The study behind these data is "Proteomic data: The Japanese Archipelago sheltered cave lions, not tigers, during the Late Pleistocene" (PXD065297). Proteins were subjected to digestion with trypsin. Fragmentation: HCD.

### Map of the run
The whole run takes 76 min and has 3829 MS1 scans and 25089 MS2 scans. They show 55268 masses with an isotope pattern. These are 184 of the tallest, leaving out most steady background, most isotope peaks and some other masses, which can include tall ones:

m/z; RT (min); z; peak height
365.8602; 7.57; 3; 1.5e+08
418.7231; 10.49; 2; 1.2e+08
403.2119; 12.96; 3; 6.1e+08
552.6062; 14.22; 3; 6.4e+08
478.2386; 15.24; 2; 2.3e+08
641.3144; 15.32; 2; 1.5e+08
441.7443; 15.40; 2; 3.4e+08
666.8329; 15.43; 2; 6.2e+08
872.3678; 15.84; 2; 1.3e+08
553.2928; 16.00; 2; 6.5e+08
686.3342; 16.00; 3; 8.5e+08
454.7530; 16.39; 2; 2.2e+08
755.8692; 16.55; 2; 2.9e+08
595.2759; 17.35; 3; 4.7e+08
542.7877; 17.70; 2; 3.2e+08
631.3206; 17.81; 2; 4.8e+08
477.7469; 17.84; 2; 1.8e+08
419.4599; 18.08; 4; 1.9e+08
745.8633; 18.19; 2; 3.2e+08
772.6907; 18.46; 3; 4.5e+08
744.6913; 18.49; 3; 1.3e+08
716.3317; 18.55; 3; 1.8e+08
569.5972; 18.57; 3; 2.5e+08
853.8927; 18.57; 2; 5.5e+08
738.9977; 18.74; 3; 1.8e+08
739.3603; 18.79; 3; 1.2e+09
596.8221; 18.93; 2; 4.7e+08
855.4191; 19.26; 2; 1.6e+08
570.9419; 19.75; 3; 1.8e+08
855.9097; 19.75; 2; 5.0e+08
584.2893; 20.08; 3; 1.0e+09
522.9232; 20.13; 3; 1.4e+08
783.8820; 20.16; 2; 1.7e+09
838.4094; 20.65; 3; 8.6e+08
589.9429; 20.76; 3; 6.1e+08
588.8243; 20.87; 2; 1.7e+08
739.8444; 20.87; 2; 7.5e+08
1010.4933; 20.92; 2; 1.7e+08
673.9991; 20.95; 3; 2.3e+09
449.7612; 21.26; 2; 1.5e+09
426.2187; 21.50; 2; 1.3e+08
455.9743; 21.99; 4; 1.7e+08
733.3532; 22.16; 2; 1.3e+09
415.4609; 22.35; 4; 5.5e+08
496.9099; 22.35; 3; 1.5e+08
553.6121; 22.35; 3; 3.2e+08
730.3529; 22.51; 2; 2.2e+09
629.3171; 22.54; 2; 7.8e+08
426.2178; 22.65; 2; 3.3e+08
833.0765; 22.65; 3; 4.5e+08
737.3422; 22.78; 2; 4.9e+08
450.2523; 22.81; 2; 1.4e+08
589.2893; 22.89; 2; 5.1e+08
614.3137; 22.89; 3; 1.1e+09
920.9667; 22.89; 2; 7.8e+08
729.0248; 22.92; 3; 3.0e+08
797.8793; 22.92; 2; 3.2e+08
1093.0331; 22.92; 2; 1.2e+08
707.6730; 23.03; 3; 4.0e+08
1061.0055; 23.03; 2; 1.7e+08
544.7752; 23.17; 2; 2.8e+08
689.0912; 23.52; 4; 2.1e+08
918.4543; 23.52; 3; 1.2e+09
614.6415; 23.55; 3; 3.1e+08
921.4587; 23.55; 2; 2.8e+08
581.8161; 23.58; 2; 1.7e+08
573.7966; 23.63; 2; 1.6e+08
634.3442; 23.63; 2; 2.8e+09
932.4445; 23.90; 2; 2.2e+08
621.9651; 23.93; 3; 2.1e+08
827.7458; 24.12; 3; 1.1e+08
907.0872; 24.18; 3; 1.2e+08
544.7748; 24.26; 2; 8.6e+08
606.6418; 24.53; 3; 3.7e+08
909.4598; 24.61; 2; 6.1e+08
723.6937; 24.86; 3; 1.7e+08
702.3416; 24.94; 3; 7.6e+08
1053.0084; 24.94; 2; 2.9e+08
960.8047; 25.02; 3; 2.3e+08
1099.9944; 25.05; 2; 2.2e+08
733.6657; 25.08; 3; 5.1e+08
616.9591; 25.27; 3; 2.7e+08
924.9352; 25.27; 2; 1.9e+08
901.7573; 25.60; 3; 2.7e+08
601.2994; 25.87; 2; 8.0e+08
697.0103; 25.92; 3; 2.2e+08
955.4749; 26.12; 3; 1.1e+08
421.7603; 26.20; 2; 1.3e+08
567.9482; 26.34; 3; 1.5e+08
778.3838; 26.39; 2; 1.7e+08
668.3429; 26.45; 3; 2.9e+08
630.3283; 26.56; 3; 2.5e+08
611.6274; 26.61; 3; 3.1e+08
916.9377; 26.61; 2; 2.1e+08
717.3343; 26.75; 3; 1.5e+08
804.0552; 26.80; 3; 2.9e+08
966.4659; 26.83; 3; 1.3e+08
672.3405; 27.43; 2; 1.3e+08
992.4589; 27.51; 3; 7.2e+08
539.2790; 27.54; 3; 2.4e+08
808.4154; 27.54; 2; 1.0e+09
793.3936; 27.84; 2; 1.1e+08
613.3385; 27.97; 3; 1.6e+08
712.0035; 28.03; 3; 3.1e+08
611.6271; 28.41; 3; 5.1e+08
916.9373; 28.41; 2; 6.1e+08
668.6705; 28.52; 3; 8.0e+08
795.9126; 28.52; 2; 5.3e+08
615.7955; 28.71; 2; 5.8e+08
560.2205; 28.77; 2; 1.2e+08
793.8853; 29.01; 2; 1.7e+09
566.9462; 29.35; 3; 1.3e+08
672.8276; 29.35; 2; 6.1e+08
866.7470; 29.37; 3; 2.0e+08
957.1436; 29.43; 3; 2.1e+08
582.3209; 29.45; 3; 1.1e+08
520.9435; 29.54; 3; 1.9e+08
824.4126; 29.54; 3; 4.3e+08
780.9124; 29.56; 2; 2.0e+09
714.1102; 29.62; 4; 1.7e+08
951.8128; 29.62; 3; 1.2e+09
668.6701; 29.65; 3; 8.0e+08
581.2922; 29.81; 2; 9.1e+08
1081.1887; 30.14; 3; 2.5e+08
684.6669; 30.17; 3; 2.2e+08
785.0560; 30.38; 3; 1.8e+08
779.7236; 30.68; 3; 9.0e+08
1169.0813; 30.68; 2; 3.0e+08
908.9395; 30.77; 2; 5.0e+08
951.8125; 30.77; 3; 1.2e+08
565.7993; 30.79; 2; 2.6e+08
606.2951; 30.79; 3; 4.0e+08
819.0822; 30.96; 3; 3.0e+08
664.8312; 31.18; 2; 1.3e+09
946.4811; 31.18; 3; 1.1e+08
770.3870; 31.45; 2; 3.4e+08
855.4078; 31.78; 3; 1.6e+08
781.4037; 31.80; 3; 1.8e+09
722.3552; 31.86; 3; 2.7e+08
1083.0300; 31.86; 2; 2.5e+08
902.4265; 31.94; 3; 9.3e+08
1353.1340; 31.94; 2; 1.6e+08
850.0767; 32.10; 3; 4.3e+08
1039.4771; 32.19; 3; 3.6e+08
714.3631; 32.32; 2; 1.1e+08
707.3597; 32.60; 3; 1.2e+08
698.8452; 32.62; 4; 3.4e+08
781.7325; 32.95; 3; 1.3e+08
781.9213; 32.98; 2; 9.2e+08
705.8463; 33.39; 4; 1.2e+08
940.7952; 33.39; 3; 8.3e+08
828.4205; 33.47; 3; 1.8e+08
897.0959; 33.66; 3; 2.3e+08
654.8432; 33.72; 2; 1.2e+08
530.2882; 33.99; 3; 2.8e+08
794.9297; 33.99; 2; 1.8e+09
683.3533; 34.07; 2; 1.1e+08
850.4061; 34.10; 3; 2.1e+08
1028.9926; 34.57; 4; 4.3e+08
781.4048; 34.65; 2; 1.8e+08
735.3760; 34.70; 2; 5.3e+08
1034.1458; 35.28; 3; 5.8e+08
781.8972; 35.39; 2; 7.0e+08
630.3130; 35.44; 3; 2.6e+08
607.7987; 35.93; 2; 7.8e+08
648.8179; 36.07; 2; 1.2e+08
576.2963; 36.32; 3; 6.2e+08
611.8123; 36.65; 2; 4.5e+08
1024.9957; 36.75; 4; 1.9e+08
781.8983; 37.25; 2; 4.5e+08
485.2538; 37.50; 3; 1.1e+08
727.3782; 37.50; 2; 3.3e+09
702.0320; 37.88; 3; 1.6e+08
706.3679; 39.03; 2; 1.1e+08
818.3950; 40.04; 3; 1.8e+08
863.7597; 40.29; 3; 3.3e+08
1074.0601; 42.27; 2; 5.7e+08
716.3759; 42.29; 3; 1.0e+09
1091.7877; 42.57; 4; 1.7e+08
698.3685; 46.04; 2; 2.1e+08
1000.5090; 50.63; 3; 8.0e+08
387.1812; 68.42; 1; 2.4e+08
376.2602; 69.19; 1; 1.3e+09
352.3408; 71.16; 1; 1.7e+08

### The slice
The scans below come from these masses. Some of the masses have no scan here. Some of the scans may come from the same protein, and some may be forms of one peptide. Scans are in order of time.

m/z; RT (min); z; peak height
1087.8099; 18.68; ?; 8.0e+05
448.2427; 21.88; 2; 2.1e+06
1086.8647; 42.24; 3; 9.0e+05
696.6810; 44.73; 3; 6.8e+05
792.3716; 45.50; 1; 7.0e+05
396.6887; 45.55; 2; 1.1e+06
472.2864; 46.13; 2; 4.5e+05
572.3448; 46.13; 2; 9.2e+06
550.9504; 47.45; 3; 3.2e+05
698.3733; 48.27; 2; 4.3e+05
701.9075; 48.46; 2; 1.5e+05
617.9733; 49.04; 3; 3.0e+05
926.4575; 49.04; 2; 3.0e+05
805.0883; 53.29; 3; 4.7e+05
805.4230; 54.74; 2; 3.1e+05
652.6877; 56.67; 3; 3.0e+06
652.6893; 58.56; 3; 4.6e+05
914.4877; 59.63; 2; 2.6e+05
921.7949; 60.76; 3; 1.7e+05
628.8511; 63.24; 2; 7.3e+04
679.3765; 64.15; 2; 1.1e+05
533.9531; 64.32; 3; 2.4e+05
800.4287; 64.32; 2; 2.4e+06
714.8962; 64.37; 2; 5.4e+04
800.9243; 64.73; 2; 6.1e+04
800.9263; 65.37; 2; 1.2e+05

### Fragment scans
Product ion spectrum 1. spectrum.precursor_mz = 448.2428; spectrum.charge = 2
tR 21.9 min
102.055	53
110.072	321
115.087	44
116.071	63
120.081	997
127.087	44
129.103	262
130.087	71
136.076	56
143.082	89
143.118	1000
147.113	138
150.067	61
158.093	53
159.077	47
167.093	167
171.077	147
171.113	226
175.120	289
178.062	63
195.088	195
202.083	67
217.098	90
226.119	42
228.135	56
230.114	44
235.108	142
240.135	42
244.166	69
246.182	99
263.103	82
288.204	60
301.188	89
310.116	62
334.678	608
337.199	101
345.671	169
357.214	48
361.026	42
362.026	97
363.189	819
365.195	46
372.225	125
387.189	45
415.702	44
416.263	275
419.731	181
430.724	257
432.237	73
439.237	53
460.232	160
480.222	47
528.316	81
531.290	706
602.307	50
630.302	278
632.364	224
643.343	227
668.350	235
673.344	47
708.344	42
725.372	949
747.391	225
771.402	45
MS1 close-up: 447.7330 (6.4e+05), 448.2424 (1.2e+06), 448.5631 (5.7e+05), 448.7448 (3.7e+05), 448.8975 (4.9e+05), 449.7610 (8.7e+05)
Peak labels: y1 = 175.120, y2 = 288.204, y3 = 416.263, y4 = 531.290, y5 = 668.350, y5^2 = 334.678, y6 = 725.372, y6^2 = 363.189, y7^2 = 419.731, b2 = 171.113, b3 = 228.135, b4 = 365.195, b5 = 480.222, y1-NH3 = 158.093, y6-NH3 = 708.344, a2 = 143.118, a4 = 337.199, p-H2O^2 = 439.237, internal GH-CO = 167.093, internal GH = 195.088, internal GHD = 310.116, imm(H) = 110.072
Best match: GLGHDQLR
Conf.: 0.60
Runners-up: GLGDHQLR (0.15)
Two adjacent residues could be the other way round.

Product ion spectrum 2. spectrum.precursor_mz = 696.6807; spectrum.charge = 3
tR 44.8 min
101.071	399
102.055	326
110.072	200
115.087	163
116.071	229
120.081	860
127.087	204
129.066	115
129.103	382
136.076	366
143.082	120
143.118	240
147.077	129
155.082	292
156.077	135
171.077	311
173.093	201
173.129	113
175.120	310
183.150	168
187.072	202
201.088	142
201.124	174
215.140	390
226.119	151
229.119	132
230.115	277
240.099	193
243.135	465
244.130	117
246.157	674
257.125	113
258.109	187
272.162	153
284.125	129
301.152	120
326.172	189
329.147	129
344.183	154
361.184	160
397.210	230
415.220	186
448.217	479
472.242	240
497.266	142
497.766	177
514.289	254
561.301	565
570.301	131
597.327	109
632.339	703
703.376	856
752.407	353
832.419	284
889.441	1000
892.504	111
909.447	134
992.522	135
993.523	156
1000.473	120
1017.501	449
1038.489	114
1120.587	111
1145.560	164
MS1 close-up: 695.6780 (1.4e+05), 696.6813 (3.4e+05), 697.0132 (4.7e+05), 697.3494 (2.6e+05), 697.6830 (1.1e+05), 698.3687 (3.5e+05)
Peak labels: y1 = 175.120, y2 = 246.157, y3 = 361.184, y4 = 448.217, y5 = 561.301, y6 = 632.339, y7 = 703.376, y8 = 832.419, y9 = 889.441, y10 = 1017.501, y11 = 1145.560, b2 = 243.135, b3 = 344.183, b4 = 415.220, b5 = 514.289, y10-NH3 = 1000.473, b3-H2O = 326.172, b4-H2O = 397.210, b6-H2O = 597.327, a2 = 215.140, internal AA-CO = 115.087, internal AA = 143.082, internal TA-H2O = 155.082, internal TA = 173.093, internal VT-CO = 173.129, internal GE = 187.072, internal AE = 201.088, internal VT = 201.124, internal TQ = 230.115, internal EQ-H2O = 240.099, internal QQ = 257.125, internal EQ = 258.109, internal TAV = 272.162, internal TQA = 301.152, internal QAE = 329.147, imm(Q) = 101.071, imm(E) = 102.055
Best match: LETAVTQAEQQGEAALSDAR
Conf.: 0.99

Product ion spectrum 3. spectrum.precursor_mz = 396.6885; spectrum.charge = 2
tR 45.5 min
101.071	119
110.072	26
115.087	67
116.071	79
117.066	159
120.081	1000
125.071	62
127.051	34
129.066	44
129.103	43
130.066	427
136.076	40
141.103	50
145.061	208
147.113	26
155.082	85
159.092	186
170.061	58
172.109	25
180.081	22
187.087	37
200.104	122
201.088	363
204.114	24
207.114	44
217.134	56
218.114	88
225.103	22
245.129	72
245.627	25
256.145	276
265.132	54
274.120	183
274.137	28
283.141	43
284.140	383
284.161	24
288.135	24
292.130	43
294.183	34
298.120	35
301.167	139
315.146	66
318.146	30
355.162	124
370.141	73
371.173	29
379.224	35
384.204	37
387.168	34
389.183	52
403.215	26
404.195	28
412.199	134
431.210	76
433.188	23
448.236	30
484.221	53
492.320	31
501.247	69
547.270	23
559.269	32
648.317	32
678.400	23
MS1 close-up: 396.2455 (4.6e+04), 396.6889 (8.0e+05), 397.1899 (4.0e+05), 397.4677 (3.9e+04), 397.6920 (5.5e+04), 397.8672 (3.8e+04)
Peak labels: y2 = 218.114, y3 = 404.195, y4 = 501.247, y5 = 648.317, b2 = 145.061, b3 = 292.130, b4 = 389.183, y2-H2O = 200.104, y2-NH3 = 201.088, y3-NH3 = 387.168, y4-NH3 = 484.221, b2-H2O = 127.051, b3-H2O = 274.120, b4-H2O = 371.173, a2 = 117.066, internal FP-CO = 217.134, internal FP = 245.129, internal PW-CO = 256.145, internal PW = 284.140, internal WQ = 315.146, internal PWQ = 412.199, internal FPW = 431.210, internal FPWQ = 559.269, imm(Q) = 101.071, imm(F) = 120.081, imm(W) = 159.092
Best match: GSFPWQA
Conf.: 0.95

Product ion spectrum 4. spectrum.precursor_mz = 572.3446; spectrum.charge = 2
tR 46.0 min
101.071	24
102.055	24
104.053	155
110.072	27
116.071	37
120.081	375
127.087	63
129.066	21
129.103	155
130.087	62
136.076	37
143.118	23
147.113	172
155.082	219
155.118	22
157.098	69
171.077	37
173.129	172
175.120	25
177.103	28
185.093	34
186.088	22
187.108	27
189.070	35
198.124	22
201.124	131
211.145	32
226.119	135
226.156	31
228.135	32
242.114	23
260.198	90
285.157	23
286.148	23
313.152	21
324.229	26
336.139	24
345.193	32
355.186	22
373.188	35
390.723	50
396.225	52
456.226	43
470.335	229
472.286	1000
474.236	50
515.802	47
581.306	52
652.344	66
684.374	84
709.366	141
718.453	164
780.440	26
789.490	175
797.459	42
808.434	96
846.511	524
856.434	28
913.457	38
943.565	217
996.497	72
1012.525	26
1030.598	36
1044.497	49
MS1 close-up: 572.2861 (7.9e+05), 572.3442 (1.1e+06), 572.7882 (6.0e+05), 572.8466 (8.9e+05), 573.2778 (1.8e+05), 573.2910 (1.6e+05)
Peak labels: y1 = 147.113, y2 = 260.198, y4 = 470.335, y6 = 718.453, y7 = 789.490, y8 = 846.511, y9 = 943.565, y9^2 = 472.286, y10 = 1030.598, y10^2 = 515.802, b2 = 201.124, y1-H2O = 129.103, y1-NH3 = 130.087, a2 = 173.129, internal GA-CO = 101.071, internal PG-CO = 127.087, internal GA = 129.066, internal PG = 155.082, internal SP-CO = 157.098, internal SP = 185.093, internal PL = 211.145, internal PGA = 226.119, internal SPG = 242.114, internal SPGA = 313.152, internal PLL = 324.229, internal PGAF = 373.188, internal PGAFT = 474.236, imm(F) = 120.081
Best match: ISPGAFTPLLK
Conf.: 0.99

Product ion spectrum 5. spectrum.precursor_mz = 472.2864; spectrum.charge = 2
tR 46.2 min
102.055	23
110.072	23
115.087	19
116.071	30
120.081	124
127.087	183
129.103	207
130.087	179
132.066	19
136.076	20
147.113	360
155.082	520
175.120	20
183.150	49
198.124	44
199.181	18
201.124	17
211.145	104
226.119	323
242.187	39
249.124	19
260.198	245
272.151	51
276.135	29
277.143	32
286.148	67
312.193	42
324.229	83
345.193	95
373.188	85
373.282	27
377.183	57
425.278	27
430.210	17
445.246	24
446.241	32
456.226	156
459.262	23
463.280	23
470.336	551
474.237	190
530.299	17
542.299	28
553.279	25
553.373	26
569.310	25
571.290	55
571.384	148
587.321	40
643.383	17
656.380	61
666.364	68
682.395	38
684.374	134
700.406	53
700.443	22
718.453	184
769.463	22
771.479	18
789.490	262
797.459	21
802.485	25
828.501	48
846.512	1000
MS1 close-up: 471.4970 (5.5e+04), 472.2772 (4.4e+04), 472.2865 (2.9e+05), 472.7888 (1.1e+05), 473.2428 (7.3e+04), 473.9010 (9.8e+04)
Against scan 4, this peptide measures about 200.12 Da lighter. The two peak together, so the shorter may have broken off the longer in the ion source. Recurring here: that scan's y1, y2, y4, y6, y7 and y8.
Peak labels: y1 = 147.113, y2 = 260.198, y3 = 373.282, y4 = 470.336, y5 = 571.384, y6 = 718.453, y7 = 789.490, y8 = 846.512, b2 = 155.082, b3 = 226.119, b4 = 373.188, b5 = 474.237, b6 = 571.290, b7 = 684.374, b8 = 797.459, y1-H2O = 129.103, y1-NH3 = 130.087, y2-H2O = 242.187, y5-H2O = 553.373, y6-H2O = 700.443, y7-H2O = 771.479, y8-H2O = 828.501, b5-H2O = 456.226, b6-H2O = 553.279, b7-H2O = 666.364, a2 = 127.087, a3 = 198.124, a4 = 345.193, a5 = 446.241, a7 = 656.380, a8 = 769.463, p-H2O^2 = 463.280, internal PL-CO = 183.150, internal PL = 211.145, internal FT = 249.124, internal GAF = 276.135, internal TPL = 312.193, internal PLL = 324.229, internal GAFT = 377.183, internal TPLL = 425.278, internal FTPL = 459.262, imm(F) = 120.081
Best match: PGAFTPLLK
Conf.: 0.99

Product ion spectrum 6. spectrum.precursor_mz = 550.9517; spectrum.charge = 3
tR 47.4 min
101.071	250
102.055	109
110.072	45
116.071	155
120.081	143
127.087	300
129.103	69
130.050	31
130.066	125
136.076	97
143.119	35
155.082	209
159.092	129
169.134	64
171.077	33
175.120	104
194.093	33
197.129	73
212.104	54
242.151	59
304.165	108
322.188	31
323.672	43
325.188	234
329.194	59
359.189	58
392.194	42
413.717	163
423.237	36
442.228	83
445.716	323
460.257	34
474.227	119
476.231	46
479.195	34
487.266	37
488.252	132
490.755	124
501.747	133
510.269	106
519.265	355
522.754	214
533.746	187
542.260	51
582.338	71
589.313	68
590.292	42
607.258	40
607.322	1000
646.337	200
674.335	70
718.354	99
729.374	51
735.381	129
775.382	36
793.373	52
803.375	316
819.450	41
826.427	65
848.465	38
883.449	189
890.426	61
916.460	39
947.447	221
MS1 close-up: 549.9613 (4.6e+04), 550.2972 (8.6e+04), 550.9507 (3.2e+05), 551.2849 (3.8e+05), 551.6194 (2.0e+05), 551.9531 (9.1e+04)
Peak labels: y1 = 175.120, y2 = 322.188, y3 = 423.237, y4 = 510.269, y5 = 607.322, y5^2 = 304.165, y6 = 735.381, y7 = 848.465, b2 = 197.129, b3 = 325.188, b4 = 488.252, b5 = 674.335, b6 = 803.375, b7 = 916.460, y5-H2O = 589.313, y5-NH3 = 590.292, y6-NH3 = 718.354, y6-H2O^2 = 359.189, a2 = 169.134, a4 = 460.257, a5 = 646.337, a6 = 775.382, internal IQ = 242.151, internal YWE = 479.195, internal QYWE = 607.258, imm(Q) = 101.071, imm(E) = 102.055, imm(F) = 120.081, imm(Y) = 136.076, imm(W) = 159.092
Best match: PVQYWEIQPSTFR
Conf.: 0.99

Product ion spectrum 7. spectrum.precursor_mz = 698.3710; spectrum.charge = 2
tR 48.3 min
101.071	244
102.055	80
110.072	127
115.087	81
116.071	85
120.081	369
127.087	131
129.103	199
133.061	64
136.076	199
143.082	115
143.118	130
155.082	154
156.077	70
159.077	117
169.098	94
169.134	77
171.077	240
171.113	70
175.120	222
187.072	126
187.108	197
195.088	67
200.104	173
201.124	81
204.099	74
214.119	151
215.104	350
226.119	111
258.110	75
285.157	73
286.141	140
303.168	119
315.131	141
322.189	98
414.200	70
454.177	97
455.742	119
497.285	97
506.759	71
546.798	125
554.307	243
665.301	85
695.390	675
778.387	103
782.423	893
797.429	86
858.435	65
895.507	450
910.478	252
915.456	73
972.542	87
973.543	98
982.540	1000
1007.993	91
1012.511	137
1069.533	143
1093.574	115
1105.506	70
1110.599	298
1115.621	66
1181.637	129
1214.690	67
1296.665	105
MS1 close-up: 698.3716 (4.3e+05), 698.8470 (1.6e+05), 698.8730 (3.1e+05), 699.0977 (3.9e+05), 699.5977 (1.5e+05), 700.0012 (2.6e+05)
Peak labels: y1 = 175.120, y2 = 322.189, y5 = 695.390, y6 = 782.423, y7 = 895.507, y8 = 982.540, y9 = 1110.599, y10 = 1181.637, y11 = 1296.665, b2 = 215.104, b3 = 286.141, b4 = 414.200, y9-NH3 = 1093.574, y9-H2O^2 = 546.798, a2 = 187.108, internal N(+0.98)A-CO = 159.077, internal N(+0.98)A = 187.072, internal AQ = 200.104, internal SL = 201.124, internal N(+0.98)AQ = 315.131, imm(Q) = 101.071, imm(F) = 120.081, imm(Y) = 136.076
Best match: VN(+0.98)AQSLSPYLFR
Conf.: 0.99

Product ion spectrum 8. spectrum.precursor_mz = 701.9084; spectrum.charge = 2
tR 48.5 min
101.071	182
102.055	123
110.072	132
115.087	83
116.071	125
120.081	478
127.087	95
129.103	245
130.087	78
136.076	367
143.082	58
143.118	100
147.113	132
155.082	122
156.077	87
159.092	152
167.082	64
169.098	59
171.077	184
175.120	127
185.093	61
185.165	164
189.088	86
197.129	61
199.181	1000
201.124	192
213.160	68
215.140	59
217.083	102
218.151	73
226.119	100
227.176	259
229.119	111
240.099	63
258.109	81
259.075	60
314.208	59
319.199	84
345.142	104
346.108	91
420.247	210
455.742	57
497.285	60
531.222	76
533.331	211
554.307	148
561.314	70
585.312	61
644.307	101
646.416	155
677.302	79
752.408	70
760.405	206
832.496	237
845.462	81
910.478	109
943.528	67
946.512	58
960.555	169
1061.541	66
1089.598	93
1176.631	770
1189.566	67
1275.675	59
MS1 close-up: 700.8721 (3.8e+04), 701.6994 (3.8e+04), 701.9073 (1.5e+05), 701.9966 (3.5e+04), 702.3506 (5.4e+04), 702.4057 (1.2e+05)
Peak labels: y1 = 147.113, y2 = 218.151, y3 = 319.199, y4 = 420.247, y5 = 533.331, y6 = 646.416, y7 = 832.496, y8 = 960.555, y9 = 1089.598, y10 = 1176.631, b2 = 227.176, b3 = 314.208, y1-H2O = 129.103, y1-NH3 = 130.087, y2-NH3 = 201.124, y8-NH3 = 943.528, a2 = 199.181, internal SE-CO = 189.088, internal LT-H2O = 197.129, internal LT = 215.140, internal SE = 217.083, internal EQ-H2O = 240.099, internal EQ = 258.109, internal SEQ = 345.142, internal SEQW = 531.222, imm(Q) = 101.071, imm(E) = 102.055, imm(W) = 159.092
Best match: LISEQWLLTTAK
Conf.: 0.90

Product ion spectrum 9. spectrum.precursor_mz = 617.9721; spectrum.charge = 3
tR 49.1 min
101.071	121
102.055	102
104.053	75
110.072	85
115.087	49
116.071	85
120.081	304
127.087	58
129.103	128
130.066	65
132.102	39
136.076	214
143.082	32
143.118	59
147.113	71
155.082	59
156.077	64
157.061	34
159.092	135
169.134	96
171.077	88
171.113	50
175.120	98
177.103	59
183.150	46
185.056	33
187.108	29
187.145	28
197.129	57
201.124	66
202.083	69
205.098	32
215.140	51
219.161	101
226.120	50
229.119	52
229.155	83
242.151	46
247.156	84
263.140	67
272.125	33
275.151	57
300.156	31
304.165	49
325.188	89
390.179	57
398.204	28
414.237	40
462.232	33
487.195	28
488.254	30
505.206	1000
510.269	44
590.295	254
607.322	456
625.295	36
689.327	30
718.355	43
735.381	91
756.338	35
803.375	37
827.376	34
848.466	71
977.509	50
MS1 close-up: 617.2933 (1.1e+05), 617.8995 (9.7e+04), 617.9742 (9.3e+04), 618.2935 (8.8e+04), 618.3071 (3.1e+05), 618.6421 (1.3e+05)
Compared with scan 6, the neutral mass is about 201.06 Da heavier. The peaks in common include scan 6's y1, y4, y5, y5^2, y6 and y7. Moved by the same mass: scan 6's b4 to 689.327 (b6 here).
Peak labels: y1 = 175.120, y4 = 510.269, y5 = 607.322, y5^2 = 304.165, y6 = 735.381, y7 = 848.466, y8 = 977.509, b2 = 202.083, b4 = 398.204, b6 = 689.327, y5-NH3 = 590.295, y6-NH3 = 718.355, b2-NH3 = 185.056, internal PVQ = 325.188, internal PVQY = 488.254, internal PVQYWE = 803.375, imm(Q) = 101.071, imm(E) = 102.055, imm(F) = 120.081, imm(Y) = 136.076, imm(W) = 159.092
Best match: SNPVQYWEIQPSTFR
Conf.: 0.99

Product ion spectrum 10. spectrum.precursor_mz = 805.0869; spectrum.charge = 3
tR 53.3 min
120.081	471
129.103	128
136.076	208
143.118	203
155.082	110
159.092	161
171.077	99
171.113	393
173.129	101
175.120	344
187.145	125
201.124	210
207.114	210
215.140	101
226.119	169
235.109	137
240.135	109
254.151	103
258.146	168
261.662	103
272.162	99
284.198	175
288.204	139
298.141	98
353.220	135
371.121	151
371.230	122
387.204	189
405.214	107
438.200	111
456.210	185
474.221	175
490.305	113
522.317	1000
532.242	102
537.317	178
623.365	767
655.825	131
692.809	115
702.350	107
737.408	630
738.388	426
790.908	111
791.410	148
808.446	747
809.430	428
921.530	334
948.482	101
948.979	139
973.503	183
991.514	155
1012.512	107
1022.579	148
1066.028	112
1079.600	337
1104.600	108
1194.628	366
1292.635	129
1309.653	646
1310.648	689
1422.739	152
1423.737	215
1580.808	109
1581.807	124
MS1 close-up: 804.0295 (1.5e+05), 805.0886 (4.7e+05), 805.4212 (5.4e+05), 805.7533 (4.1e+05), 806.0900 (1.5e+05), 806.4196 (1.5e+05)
Peak labels: y1 = 175.120, y2 = 288.204, y4 = 522.317, y4^2 = 261.662, y5 = 623.365, y6 = 737.408, y7 = 808.446, y8 = 921.530, y9 = 1022.579, y10 = 1079.600, y11 = 1194.628, y12 = 1309.653, y13 = 1422.739, y15 = 1580.808, y15^2 = 790.908, y18^2 = 948.482, b2 = 171.113, b3 = 284.198, b4 = 371.230, b10 = 991.514, b11 = 1104.600, y12-NH3 = 1292.635, y14-H2O^2 = 738.388, b4-H2O = 353.220, b7-H2O = 702.350, b10-H2O = 973.503, a2 = 143.118, internal LS-CO = 173.129, internal TL-CO = 187.145, internal LS = 201.124, internal SF-CO = 207.114, internal TL = 215.140, internal SF = 235.109, internal GLS-H2O = 240.135, internal ISA-H2O = 254.151, internal GLS = 258.146, internal ISA = 272.162, internal GLSF = 405.214, imm(F) = 120.081, y15^2+i = 791.410, y18^2+i = 948.979, y12+i = 1310.648, y13+i = 1423.737, y15+i = 1581.807
Best match: LGLSFN(+0.98)SISAIDN(+0.98)GTLANTPHLR
Conf.: 0.95

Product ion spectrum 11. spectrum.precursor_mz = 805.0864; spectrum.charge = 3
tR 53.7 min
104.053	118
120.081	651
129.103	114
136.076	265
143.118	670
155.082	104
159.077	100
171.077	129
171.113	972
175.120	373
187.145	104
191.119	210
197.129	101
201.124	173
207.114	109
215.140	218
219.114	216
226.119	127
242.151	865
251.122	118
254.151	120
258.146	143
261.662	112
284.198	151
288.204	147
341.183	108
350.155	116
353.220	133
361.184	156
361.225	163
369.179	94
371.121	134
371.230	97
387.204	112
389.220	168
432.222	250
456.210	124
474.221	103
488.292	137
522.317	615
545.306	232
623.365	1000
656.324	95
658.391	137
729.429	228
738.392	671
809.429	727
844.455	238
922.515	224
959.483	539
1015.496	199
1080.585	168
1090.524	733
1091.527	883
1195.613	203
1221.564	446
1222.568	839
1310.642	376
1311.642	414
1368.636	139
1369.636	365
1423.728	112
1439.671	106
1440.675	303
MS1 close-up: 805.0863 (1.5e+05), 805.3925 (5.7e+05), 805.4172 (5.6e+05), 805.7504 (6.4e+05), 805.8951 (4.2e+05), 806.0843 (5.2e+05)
Same precursor as scan 10 and at about the same time. A modification may sit on another residue here, which would move the fragments between the two sites. The peaks in common include scan 10's b2, b3, b4, y1, y2, y4, y4^2 and y5.
Peak labels: y1 = 175.120, y2 = 288.204, y4 = 522.317, y4^2 = 261.662, y5 = 623.365, y6 = 738.392, y7 = 809.429, y8 = 922.515, y10 = 1080.585, y11 = 1195.613, y12 = 1310.642, y13 = 1423.728, b2 = 171.113, b3 = 284.198, b4 = 371.230, y6-NH3^2 = 361.184, b4-H2O = 353.220, a2 = 143.118, internal SA = 159.077, internal TL-CO = 187.145, internal TL-H2O = 197.129, internal LS = 201.124, internal TL = 215.140, internal GLS = 258.146, imm(F) = 120.081, y12+i = 1311.642
Best match: LGLSFNSISAIDN(+0.98)GTLAN(+0.98)TPHLR
Conf.: 0.99

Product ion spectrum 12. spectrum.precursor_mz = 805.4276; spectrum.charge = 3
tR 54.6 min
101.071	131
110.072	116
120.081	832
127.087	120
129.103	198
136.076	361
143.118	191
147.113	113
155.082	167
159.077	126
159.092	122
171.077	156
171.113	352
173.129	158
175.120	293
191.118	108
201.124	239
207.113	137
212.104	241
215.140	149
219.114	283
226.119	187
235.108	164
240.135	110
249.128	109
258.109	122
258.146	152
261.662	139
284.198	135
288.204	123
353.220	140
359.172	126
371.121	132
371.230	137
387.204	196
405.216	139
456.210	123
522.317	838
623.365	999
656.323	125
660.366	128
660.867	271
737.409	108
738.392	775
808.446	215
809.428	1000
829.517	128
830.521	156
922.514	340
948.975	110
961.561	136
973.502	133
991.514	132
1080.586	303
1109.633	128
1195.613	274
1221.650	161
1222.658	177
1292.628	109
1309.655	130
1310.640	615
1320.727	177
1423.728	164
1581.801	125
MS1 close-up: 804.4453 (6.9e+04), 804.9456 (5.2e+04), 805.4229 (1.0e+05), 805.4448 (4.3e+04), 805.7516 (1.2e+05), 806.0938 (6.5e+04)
Peak labels: y1 = 175.120, y2 = 288.204, y4 = 522.317, y4^2 = 261.662, y5 = 623.365, y6 = 738.392, y7 = 809.428, y7^2 = 405.216, y8 = 922.514, y10 = 1080.586, y12 = 1309.655, b2 = 171.113, b3 = 284.198, b4 = 371.230, y12-NH3 = 1292.628, b4-H2O = 353.220, b10-NH3 = 973.502, a2 = 143.118, internal SA = 159.077, internal LS-CO = 173.129, internal LS = 201.124, internal SF-CO = 207.113, internal TL = 215.140, internal SF = 235.108, internal GLS-H2O = 240.135, internal GLS = 258.146, imm(H) = 110.072, imm(F) = 120.081
Best match: LGLSFNSISAIDNGTLAN(+0.98)TPHLR isolated at M+2
Conf.: 0.90

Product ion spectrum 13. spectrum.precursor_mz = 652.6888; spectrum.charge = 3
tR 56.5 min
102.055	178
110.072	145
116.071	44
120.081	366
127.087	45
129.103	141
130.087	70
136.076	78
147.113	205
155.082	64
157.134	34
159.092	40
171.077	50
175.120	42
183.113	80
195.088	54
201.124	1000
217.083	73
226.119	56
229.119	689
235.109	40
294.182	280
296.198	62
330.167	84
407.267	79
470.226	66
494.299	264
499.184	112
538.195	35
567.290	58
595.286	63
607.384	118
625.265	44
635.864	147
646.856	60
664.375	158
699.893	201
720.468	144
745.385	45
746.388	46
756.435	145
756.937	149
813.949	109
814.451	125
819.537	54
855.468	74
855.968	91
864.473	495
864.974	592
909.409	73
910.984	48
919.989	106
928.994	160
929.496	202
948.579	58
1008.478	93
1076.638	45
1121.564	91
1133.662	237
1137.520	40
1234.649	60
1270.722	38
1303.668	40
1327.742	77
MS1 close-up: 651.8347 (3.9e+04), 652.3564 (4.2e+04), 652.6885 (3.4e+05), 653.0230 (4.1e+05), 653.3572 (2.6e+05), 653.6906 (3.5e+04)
Peak labels: y1 = 147.113, y2 = 294.182, y3 = 407.267, y4 = 494.299, y5 = 607.384, y6 = 720.468, y7 = 819.537, y8 = 948.579, y9 = 1076.638, y10 = 1133.662, y11 = 1270.722, y11^2 = 635.864, y12 = 1327.742, y12^2 = 664.375, y13^2 = 699.893, y14^2 = 756.435, y15^2 = 813.949, y16^2 = 864.473, y17^2 = 928.994, b2 = 229.119, b3 = 330.167, b10 = 1008.478, b11 = 1137.520, y1-H2O = 129.103, y1-NH3 = 130.087, y16-H2O^2 = 855.468, y17-H2O^2 = 919.989, a2 = 201.124, internal GH = 195.088, internal TD = 217.083, imm(E) = 102.055, imm(H) = 110.072, imm(F) = 120.081, y14^2+i = 756.937, y15^2+i = 814.451, y16-H2O^2+i = 855.968, y16^2+i = 864.974, y17^2+i = 929.496
Best match: VETDLAGHGQEVLISLFK
Conf.: 0.99

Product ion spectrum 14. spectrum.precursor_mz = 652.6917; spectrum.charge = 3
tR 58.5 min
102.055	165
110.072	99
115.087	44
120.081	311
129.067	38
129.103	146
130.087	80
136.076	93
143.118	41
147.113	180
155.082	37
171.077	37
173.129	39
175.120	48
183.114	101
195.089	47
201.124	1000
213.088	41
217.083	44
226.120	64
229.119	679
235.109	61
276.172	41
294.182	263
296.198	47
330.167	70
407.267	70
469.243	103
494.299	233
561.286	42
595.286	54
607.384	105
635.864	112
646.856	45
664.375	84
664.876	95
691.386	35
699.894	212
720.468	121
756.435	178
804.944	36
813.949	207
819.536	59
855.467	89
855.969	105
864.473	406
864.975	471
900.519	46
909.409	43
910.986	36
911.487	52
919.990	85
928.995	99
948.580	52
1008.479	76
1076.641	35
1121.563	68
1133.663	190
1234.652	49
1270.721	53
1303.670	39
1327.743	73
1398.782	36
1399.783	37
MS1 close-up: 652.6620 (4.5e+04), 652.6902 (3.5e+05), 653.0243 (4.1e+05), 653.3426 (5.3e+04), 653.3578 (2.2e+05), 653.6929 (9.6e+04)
The same precursor as scan 13, but 2 min later. The peaks in common include that scan's y11^2, y12, y12^2, y13^2, y14^2, y15^2, y16^2 and y17^2.
Peak labels: y1 = 147.113, y2 = 294.182, y3 = 407.267, y4 = 494.299, y5 = 607.384, y6 = 720.468, y7 = 819.536, y8 = 948.580, y9 = 1076.641, y10 = 1133.663, y11 = 1270.721, y11^2 = 635.864, y12 = 1327.743, y12^2 = 664.375, y13 = 1398.782, y13^2 = 699.894, y14^2 = 756.435, y15^2 = 813.949, y16^2 = 864.473, y17^2 = 928.995, b2 = 229.119, b3 = 330.167, b10 = 1008.479, y1-H2O = 129.103, y1-NH3 = 130.087, y2-H2O = 276.172, y13-NH3^2 = 691.386, y15-H2O^2 = 804.944, y16-H2O^2 = 855.467, y17-H2O^2 = 919.990, a2 = 201.124, internal AG = 129.067, internal GH = 195.089, internal TD = 217.083, imm(E) = 102.055, imm(H) = 110.072, imm(F) = 120.081, y12^2+i = 664.876, y16-H2O^2+i = 855.969, y16^2+i = 864.975, y13+i = 1399.783
Best match: VETDLAGHGQEVLISLFK
Conf.: 0.99

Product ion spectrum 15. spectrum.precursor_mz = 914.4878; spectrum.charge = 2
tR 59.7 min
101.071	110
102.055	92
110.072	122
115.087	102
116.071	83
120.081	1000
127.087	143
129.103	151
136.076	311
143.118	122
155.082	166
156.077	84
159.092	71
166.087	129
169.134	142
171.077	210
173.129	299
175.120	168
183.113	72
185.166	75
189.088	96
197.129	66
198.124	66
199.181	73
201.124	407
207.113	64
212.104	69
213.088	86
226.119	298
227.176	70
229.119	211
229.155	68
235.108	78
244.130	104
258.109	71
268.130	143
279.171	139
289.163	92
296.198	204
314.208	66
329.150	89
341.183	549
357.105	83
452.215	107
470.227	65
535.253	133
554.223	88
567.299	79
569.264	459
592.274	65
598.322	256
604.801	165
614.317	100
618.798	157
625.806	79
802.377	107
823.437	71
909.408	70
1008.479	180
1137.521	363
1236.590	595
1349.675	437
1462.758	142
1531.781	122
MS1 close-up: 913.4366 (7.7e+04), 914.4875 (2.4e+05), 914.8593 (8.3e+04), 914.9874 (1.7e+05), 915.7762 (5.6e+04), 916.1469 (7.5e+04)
Relative to scan 13, the neutral mass is about 128.08 Da lighter. Shared peaks include scan 13's b2, b10 and b11.
Peak labels: y1 = 166.087, y2 = 279.171, b2 = 229.119, b10 = 1008.479, b11 = 1137.521, b11^2 = 569.264, b12 = 1236.590, b12^2 = 618.798, b13 = 1349.675, b14 = 1462.758, b15-H2O = 1531.781, a2 = 201.124, internal LI-CO = 199.181, internal LI = 227.176, internal QE = 258.109, internal LIS-H2O = 296.198, internal LIS = 314.208, imm(Q) = 101.071, imm(E) = 102.055, imm(H) = 110.072, imm(F) = 120.081
Best match: VETDLAGHGQEVLISLF
Conf.: 0.99

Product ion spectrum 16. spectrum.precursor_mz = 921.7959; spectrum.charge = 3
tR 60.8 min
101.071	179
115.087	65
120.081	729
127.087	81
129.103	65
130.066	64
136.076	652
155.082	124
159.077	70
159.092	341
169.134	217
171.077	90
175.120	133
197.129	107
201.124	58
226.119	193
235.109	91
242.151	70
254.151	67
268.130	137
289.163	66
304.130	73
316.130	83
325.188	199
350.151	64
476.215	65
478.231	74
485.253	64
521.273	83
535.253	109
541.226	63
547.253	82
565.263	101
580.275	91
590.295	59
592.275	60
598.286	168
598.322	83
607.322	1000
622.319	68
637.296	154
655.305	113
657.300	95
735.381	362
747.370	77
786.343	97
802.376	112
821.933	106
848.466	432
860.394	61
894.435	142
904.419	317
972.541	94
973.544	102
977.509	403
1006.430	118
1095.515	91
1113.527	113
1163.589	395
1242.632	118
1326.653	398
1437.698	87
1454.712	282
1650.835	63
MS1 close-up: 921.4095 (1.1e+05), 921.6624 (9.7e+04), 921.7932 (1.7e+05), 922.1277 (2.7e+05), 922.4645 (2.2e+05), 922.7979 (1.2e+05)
Against scan 9, the neutral mass is about 911.47 Da heavier. Recurring here: that scan's y1, y5, y6, y7 and y8.
Peak labels: y1 = 175.120, y5 = 607.322, y6 = 735.381, y7 = 848.466, y8 = 977.509, y9 = 1163.589, y10 = 1326.653, y11 = 1454.712, y13 = 1650.835, b2 = 159.077, b6 = 565.263, b11 = 1113.527, b14 = 1437.698, y5-NH3 = 590.295, b3-H2O = 304.130, b6-H2O = 547.253, b8-H2O = 747.370, b9-H2O = 894.435, b11-H2O = 1095.515, internal PV-CO = 169.134, internal PV = 197.129, internal SL = 201.124, internal QP = 226.119, internal FS = 235.109, internal IQ = 242.151, internal WE = 316.130, internal PVQ = 325.188, internal YW = 350.151, internal YWEI = 592.275, imm(Q) = 101.071, imm(F) = 120.081, imm(Y) = 136.076, imm(W) = 159.092
Best match: ASYSGVSLFSNPVQYWEIQPSTFR
Conf.: 0.90

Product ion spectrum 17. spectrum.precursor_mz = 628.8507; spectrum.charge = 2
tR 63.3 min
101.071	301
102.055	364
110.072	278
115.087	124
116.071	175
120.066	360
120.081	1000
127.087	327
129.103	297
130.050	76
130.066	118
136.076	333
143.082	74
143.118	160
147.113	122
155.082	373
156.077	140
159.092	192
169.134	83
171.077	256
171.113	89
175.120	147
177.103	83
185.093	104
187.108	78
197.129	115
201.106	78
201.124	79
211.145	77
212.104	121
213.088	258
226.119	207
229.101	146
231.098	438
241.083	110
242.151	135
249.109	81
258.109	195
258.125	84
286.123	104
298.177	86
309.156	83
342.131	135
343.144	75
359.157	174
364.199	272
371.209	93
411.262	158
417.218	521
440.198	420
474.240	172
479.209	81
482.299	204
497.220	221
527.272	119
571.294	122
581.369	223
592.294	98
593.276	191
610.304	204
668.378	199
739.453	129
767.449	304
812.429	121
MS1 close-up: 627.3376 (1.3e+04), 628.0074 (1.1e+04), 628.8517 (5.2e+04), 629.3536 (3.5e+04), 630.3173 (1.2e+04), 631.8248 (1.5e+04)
Peak labels: y1 = 120.066, y2 = 249.109, b2 = 197.129, b6 = 581.369, b7 = 767.449, y1-H2O = 102.055, y2-H2O = 231.098, y3-H2O = 359.157, a2 = 169.134, a7 = 739.453, imm(Q) = 101.071, imm(W) = 159.092
Best match: VPSILAWIQET
Conf.: 0.99

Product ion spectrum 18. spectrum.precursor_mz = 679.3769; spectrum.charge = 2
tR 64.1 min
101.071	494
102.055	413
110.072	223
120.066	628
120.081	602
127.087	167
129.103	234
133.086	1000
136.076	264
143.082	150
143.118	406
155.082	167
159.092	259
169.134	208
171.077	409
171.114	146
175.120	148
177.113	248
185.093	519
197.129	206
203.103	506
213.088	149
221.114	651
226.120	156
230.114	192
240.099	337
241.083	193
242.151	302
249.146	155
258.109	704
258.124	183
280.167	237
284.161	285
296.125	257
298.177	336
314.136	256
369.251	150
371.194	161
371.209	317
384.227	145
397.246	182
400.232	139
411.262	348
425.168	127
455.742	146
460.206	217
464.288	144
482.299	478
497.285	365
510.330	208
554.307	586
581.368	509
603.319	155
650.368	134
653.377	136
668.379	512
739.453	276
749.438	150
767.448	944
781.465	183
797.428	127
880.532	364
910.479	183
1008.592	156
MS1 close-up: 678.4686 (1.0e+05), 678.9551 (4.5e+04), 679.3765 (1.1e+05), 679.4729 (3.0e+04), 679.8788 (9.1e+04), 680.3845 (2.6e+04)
Against scan 17, the neutral mass is about 101.05 Da heavier. The peaks in common include that scan's b2, b6, b7 and y1.
Peak labels: y1 = 120.066, y2 = 221.114, b2 = 197.129, b3 = 284.161, b4 = 397.246, b5 = 510.330, b6 = 581.368, b7 = 767.448, b8 = 880.532, b9 = 1008.592, y1-H2O = 102.055, y2-H2O = 203.103, y4-H2O = 460.206, b7-H2O = 749.438, a2 = 169.134, a4 = 369.251, a7 = 739.453, internal PSI-H2O = 280.167, internal PSI = 298.177, internal IQE = 371.194, internal LAW = 371.209, internal PSIL = 411.262, internal PSILA = 482.299, internal PSILAW = 668.379, imm(Q) = 101.071, imm(W) = 159.092
Best match: VPSILAWIQETT
Conf.: 0.99

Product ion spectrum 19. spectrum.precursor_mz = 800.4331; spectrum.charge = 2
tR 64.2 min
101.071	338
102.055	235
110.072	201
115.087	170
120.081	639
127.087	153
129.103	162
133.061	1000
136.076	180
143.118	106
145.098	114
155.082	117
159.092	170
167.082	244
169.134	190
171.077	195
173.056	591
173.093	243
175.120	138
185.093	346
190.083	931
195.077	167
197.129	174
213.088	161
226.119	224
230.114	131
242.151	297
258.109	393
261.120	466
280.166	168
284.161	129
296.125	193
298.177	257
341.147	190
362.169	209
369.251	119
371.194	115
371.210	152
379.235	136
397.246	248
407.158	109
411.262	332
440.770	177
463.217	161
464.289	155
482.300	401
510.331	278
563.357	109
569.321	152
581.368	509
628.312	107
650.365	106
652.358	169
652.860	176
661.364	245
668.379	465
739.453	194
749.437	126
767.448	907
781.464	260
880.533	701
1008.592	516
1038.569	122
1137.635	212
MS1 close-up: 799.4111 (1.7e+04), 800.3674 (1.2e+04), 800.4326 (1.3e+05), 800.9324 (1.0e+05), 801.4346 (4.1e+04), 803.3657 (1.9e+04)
Against scan 18, this peptide measures about 242.11 Da heavier. The peaks in common include scan 18's b2, b3, b4, b5, b6, b7, b8 and b9. Moved by the same mass: that scan's y1 to 362.169 (y4 here), y2 to 463.217 (y5 here).
Peak labels: y1 = 133.061, y2 = 190.083, y3 = 261.120, y4 = 362.169, y5 = 463.217, b2 = 197.129, b3 = 284.161, b4 = 397.246, b5 = 510.331, b6 = 581.368, b7 = 767.448, b8 = 880.533, b9 = 1008.592, b10 = 1137.635, y2-NH3 = 173.056, b4-H2O = 379.235, b6-H2O = 563.357, b7-H2O = 749.437, a2 = 169.134, a4 = 369.251, a7 = 739.453, internal TA-CO = 145.098, internal TA-H2O = 155.082, internal PS-H2O = 167.082, internal TA = 173.093, internal PS = 185.093, internal TAG = 230.114, internal IQ = 242.151, internal QE = 258.109, internal PSI-H2O = 280.166, internal PSI = 298.177, internal IQE = 371.194, internal LAW = 371.210, internal PSIL = 411.262, internal PSILA = 482.300, internal PSILAW = 668.379, imm(Q) = 101.071, imm(E) = 102.055, imm(W) = 159.092
Best match: VPSILAWIQETTAGN
Conf.: 0.90

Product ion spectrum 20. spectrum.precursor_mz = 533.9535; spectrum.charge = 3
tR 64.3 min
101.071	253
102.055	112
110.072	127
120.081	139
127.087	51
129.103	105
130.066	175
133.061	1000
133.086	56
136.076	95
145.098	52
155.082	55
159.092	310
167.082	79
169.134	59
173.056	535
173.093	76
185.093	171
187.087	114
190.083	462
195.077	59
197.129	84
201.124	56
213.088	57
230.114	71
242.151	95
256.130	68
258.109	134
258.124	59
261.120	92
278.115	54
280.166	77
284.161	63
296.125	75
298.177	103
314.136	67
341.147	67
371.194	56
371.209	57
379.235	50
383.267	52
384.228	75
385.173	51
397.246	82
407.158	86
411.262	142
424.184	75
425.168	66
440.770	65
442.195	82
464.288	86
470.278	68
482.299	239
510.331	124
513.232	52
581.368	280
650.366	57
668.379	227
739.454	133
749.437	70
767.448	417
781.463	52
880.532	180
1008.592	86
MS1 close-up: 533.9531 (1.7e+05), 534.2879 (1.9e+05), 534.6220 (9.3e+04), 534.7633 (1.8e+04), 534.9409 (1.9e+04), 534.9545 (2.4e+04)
The same neutral mass as scan 19, in a different charge state and at about the same time. The peaks in common include that scan's b5, b6, b7, b8, b9, y1, y2 and y3.
Peak labels: y1 = 133.061, y2 = 190.083, y3 = 261.120, b2 = 197.129, b3 = 284.161, b4 = 397.246, b5 = 510.331, b6 = 581.368, b7 = 767.448, b8 = 880.532, b9 = 1008.592, y2-NH3 = 173.056, b4-H2O = 379.235, b7-H2O = 749.437, a2 = 169.134, a7 = 739.454, internal TA-CO = 145.098, internal TA-H2O = 155.082, internal PS-H2O = 167.082, internal TA = 173.093, internal PS = 185.093, internal SI = 201.124, internal TAG = 230.114, internal IQ = 242.151, internal QE = 258.109, internal AW = 258.124, internal PSI-H2O = 280.166, internal PSI = 298.177, internal IQE = 371.194, internal LAW = 371.209, internal PSIL = 411.262, internal PSILA = 482.299, internal PSILAW = 668.379, imm(Q) = 101.071, imm(E) = 102.055, imm(W) = 159.092
Best match: VPSILAWIQETTAGN
Conf.: 0.99

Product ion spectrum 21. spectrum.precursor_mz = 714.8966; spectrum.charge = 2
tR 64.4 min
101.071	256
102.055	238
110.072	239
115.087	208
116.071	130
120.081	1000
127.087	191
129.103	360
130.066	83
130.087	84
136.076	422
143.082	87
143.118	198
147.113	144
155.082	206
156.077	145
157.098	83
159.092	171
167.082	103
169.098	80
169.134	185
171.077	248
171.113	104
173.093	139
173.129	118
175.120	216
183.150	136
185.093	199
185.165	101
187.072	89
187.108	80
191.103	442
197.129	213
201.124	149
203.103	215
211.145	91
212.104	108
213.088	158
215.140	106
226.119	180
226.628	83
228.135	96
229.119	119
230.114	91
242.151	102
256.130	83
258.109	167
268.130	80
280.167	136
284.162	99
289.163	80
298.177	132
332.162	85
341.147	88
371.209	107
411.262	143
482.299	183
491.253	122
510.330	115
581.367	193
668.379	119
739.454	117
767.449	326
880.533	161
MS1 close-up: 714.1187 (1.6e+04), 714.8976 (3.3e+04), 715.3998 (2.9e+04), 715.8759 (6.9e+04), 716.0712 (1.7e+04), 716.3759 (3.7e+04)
Against scan 18, this peptide measures about 71.04 Da heavier. Shared peaks include that scan's b2, b3, b5, b6, b7 and b8. Moved by the same mass: scan 18's y1 to 191.103 (y2 here).
Peak labels: y2 = 191.103, b2 = 197.129, b3 = 284.162, b5 = 510.330, b6 = 581.367, b7 = 767.449, b8 = 880.533, y2-H2O = 173.093, a2 = 169.134, a7 = 739.454, imm(Q) = 101.071, imm(E) = 102.055, imm(W) = 159.092
Best match: VPSILAWIQETTA
Conf.: 0.99

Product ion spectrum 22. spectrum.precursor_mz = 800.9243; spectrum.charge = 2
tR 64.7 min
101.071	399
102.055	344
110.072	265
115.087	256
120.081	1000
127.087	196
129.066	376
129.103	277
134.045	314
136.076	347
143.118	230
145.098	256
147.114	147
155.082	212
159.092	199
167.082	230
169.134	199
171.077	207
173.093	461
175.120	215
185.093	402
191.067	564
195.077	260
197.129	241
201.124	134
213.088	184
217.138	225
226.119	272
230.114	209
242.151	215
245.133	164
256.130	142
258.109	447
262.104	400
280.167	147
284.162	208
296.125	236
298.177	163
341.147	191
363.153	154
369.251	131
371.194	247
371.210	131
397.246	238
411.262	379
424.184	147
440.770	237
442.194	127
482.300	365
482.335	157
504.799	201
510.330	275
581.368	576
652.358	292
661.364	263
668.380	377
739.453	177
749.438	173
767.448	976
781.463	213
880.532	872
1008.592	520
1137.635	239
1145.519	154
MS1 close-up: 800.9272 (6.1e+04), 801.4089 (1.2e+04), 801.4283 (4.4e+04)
Compared with scan 19, this peptide measures about 0.98 Da heavier. Recurring here: that scan's b3, b4, b5, b6, b7, b8, b9 and b10. Shifted by that mass: that scan's y1 to 134.045, y2 to 191.067, y3 to 262.104, y4 to 363.153.
Peak labels: y1 = 134.045, y2 = 191.067, y3 = 262.104, y4 = 363.153, b2 = 197.129, b3 = 284.162, b4 = 397.246, b5 = 510.330, b6 = 581.368, b7 = 767.448, b8 = 880.532, b9 = 1008.592, b10 = 1137.635, b7-H2O = 749.438, a2 = 169.134, a4 = 369.251, a5 = 482.335, a7 = 739.453, internal TAG = 230.114, internal PSI-H2O = 280.167, internal PSI = 298.177, internal IQE = 371.194, internal LAW = 371.210, internal PSIL = 411.262, internal PSILA = 482.300, internal PSILAW = 668.380, imm(Q) = 101.071, imm(E) = 102.055, imm(W) = 159.092
Best match: VPSILAWIQETTAGN(+0.98)
Conf.: 0.90

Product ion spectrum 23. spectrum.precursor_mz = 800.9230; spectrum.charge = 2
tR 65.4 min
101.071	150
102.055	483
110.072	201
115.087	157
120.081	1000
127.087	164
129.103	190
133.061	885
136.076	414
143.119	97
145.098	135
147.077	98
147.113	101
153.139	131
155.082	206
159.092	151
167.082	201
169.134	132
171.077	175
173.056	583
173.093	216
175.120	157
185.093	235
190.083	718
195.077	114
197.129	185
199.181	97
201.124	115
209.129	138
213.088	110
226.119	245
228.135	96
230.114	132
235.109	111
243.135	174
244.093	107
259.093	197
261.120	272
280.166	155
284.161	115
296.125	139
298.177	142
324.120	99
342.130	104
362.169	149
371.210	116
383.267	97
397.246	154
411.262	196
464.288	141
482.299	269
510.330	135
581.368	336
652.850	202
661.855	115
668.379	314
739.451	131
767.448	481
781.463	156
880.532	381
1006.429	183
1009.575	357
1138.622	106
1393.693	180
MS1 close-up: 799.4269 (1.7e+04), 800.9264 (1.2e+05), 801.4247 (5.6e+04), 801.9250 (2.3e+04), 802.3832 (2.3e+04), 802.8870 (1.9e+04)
The same precursor as scan 22. A modification may sit on another residue here, which would move the fragments between the two sites. The peaks in common include that scan's b2, b3, b4, b5, b6, b7 and b8.
Peak labels: y1 = 133.061, y2 = 190.083, y3 = 261.120, y4 = 362.169, b2 = 197.129, b3 = 284.161, b4 = 397.246, b5 = 510.330, b6 = 581.368, b7 = 767.448, b8 = 880.532, b9 = 1009.575, b10 = 1138.622, y2-NH3 = 173.056, y3-NH3 = 244.093, a2 = 169.134, a7 = 739.451, internal TAG = 230.114, internal PSI-H2O = 280.166, internal PSI = 298.177, internal LAW = 371.210, internal PSIL = 411.262, internal PSILA = 482.299, internal PSILAW = 668.379, imm(E) = 102.055, imm(W) = 159.092
Best match: VPSILAWIQ(+0.98)ETTAGN
Conf.: 0.90
Runners-up: VPSILAWIQETTAGN isolated at M+1 (0.05)
Deamidation and a 13C precursor both add about 1 Da.

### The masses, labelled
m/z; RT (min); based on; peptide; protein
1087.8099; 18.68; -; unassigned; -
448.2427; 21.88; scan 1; GLGHDQLR (uncertain); -
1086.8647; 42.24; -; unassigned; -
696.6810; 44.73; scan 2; LETAVTQAEQQGEAALSDAR; IF rod domain-containing protein (A0A8C8WI36)
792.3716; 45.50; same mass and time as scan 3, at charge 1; GSFPWQA; Haptoglobin (A0A8C8XBI7)
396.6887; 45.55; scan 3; GSFPWQA; Haptoglobin (A0A8C8XBI7)
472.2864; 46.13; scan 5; PGAFTPLLK; DCN
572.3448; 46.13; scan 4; ISPGAFTPLLK; DCN
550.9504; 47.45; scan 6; PVQYWEIQPSTFR; DCN
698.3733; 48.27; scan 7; VN(+0.98)AQSLSPYLFR; SPP2
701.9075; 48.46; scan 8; LISEQWLLTTAK; Haptoglobin (A0A8C8XBI7)
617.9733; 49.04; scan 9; SNPVQYWEIQPSTFR; DCN
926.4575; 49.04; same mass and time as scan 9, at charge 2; SNPVQYWEIQPSTFR; DCN
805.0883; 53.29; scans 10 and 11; LGLSFNSISAIDN(+0.98)GTLAN(+0.98)TPHLR; DCN
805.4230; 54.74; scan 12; LGLSFNSISAIDNGTLAN(+0.98)TPHLR isolated at M+2; DCN
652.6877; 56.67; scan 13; VETDLAGHGQEVLISLFK; Myoglobin (A0A8C9JZF0)
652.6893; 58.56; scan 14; VETDLAGHGQEVLISLFK; Myoglobin (A0A8C9JZF0)
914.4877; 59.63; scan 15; VETDLAGHGQEVLISLF; Myoglobin (A0A8C9JZF0)
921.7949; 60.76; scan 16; ASYSGVSLFSNPVQYWEIQPSTFR; DCN
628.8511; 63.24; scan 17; VPSILAWIQET; Haptoglobin (A0A8C8XBI7)
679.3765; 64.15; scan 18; VPSILAWIQETT; Haptoglobin (A0A8C8XBI7)
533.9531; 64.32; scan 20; VPSILAWIQETTAGN; Haptoglobin (A0A8C8XBI7)
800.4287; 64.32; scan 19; VPSILAWIQETTAGN; Haptoglobin (A0A8C8XBI7)
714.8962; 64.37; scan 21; VPSILAWIQETTA; Haptoglobin (A0A8C8XBI7)
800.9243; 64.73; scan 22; VPSILAWIQETTAGN(+0.98); Haptoglobin (A0A8C8XBI7)
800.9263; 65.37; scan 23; VPSILAWIQ(+0.98)ETTAGN; Haptoglobin (A0A8C8XBI7)

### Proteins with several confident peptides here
- Scans 3, 8, 17, 18, 19, 20, 21, 22 and 23: 6 peptides of Haptoglobin (LOC122209147, A0A8C8XBI7, Panthera leo). These scans cover residues 111-117, 131-142 and 332-346 of its 346 residues.
- Scans 4, 5, 6, 9, 10, 11, 12 and 16: 6 peptides of Decorin (DCN, A0A8C8WQU8, Panthera leo). These scans cover residues 121-131, 251-273 and 323-346 of its 360 residues.
- Scans 13, 14 and 15: 2 peptides of Myoglobin (MB, A0A8C9JZF0, Panthera tigris). These scans cover residues 18-35 of its 154 residues.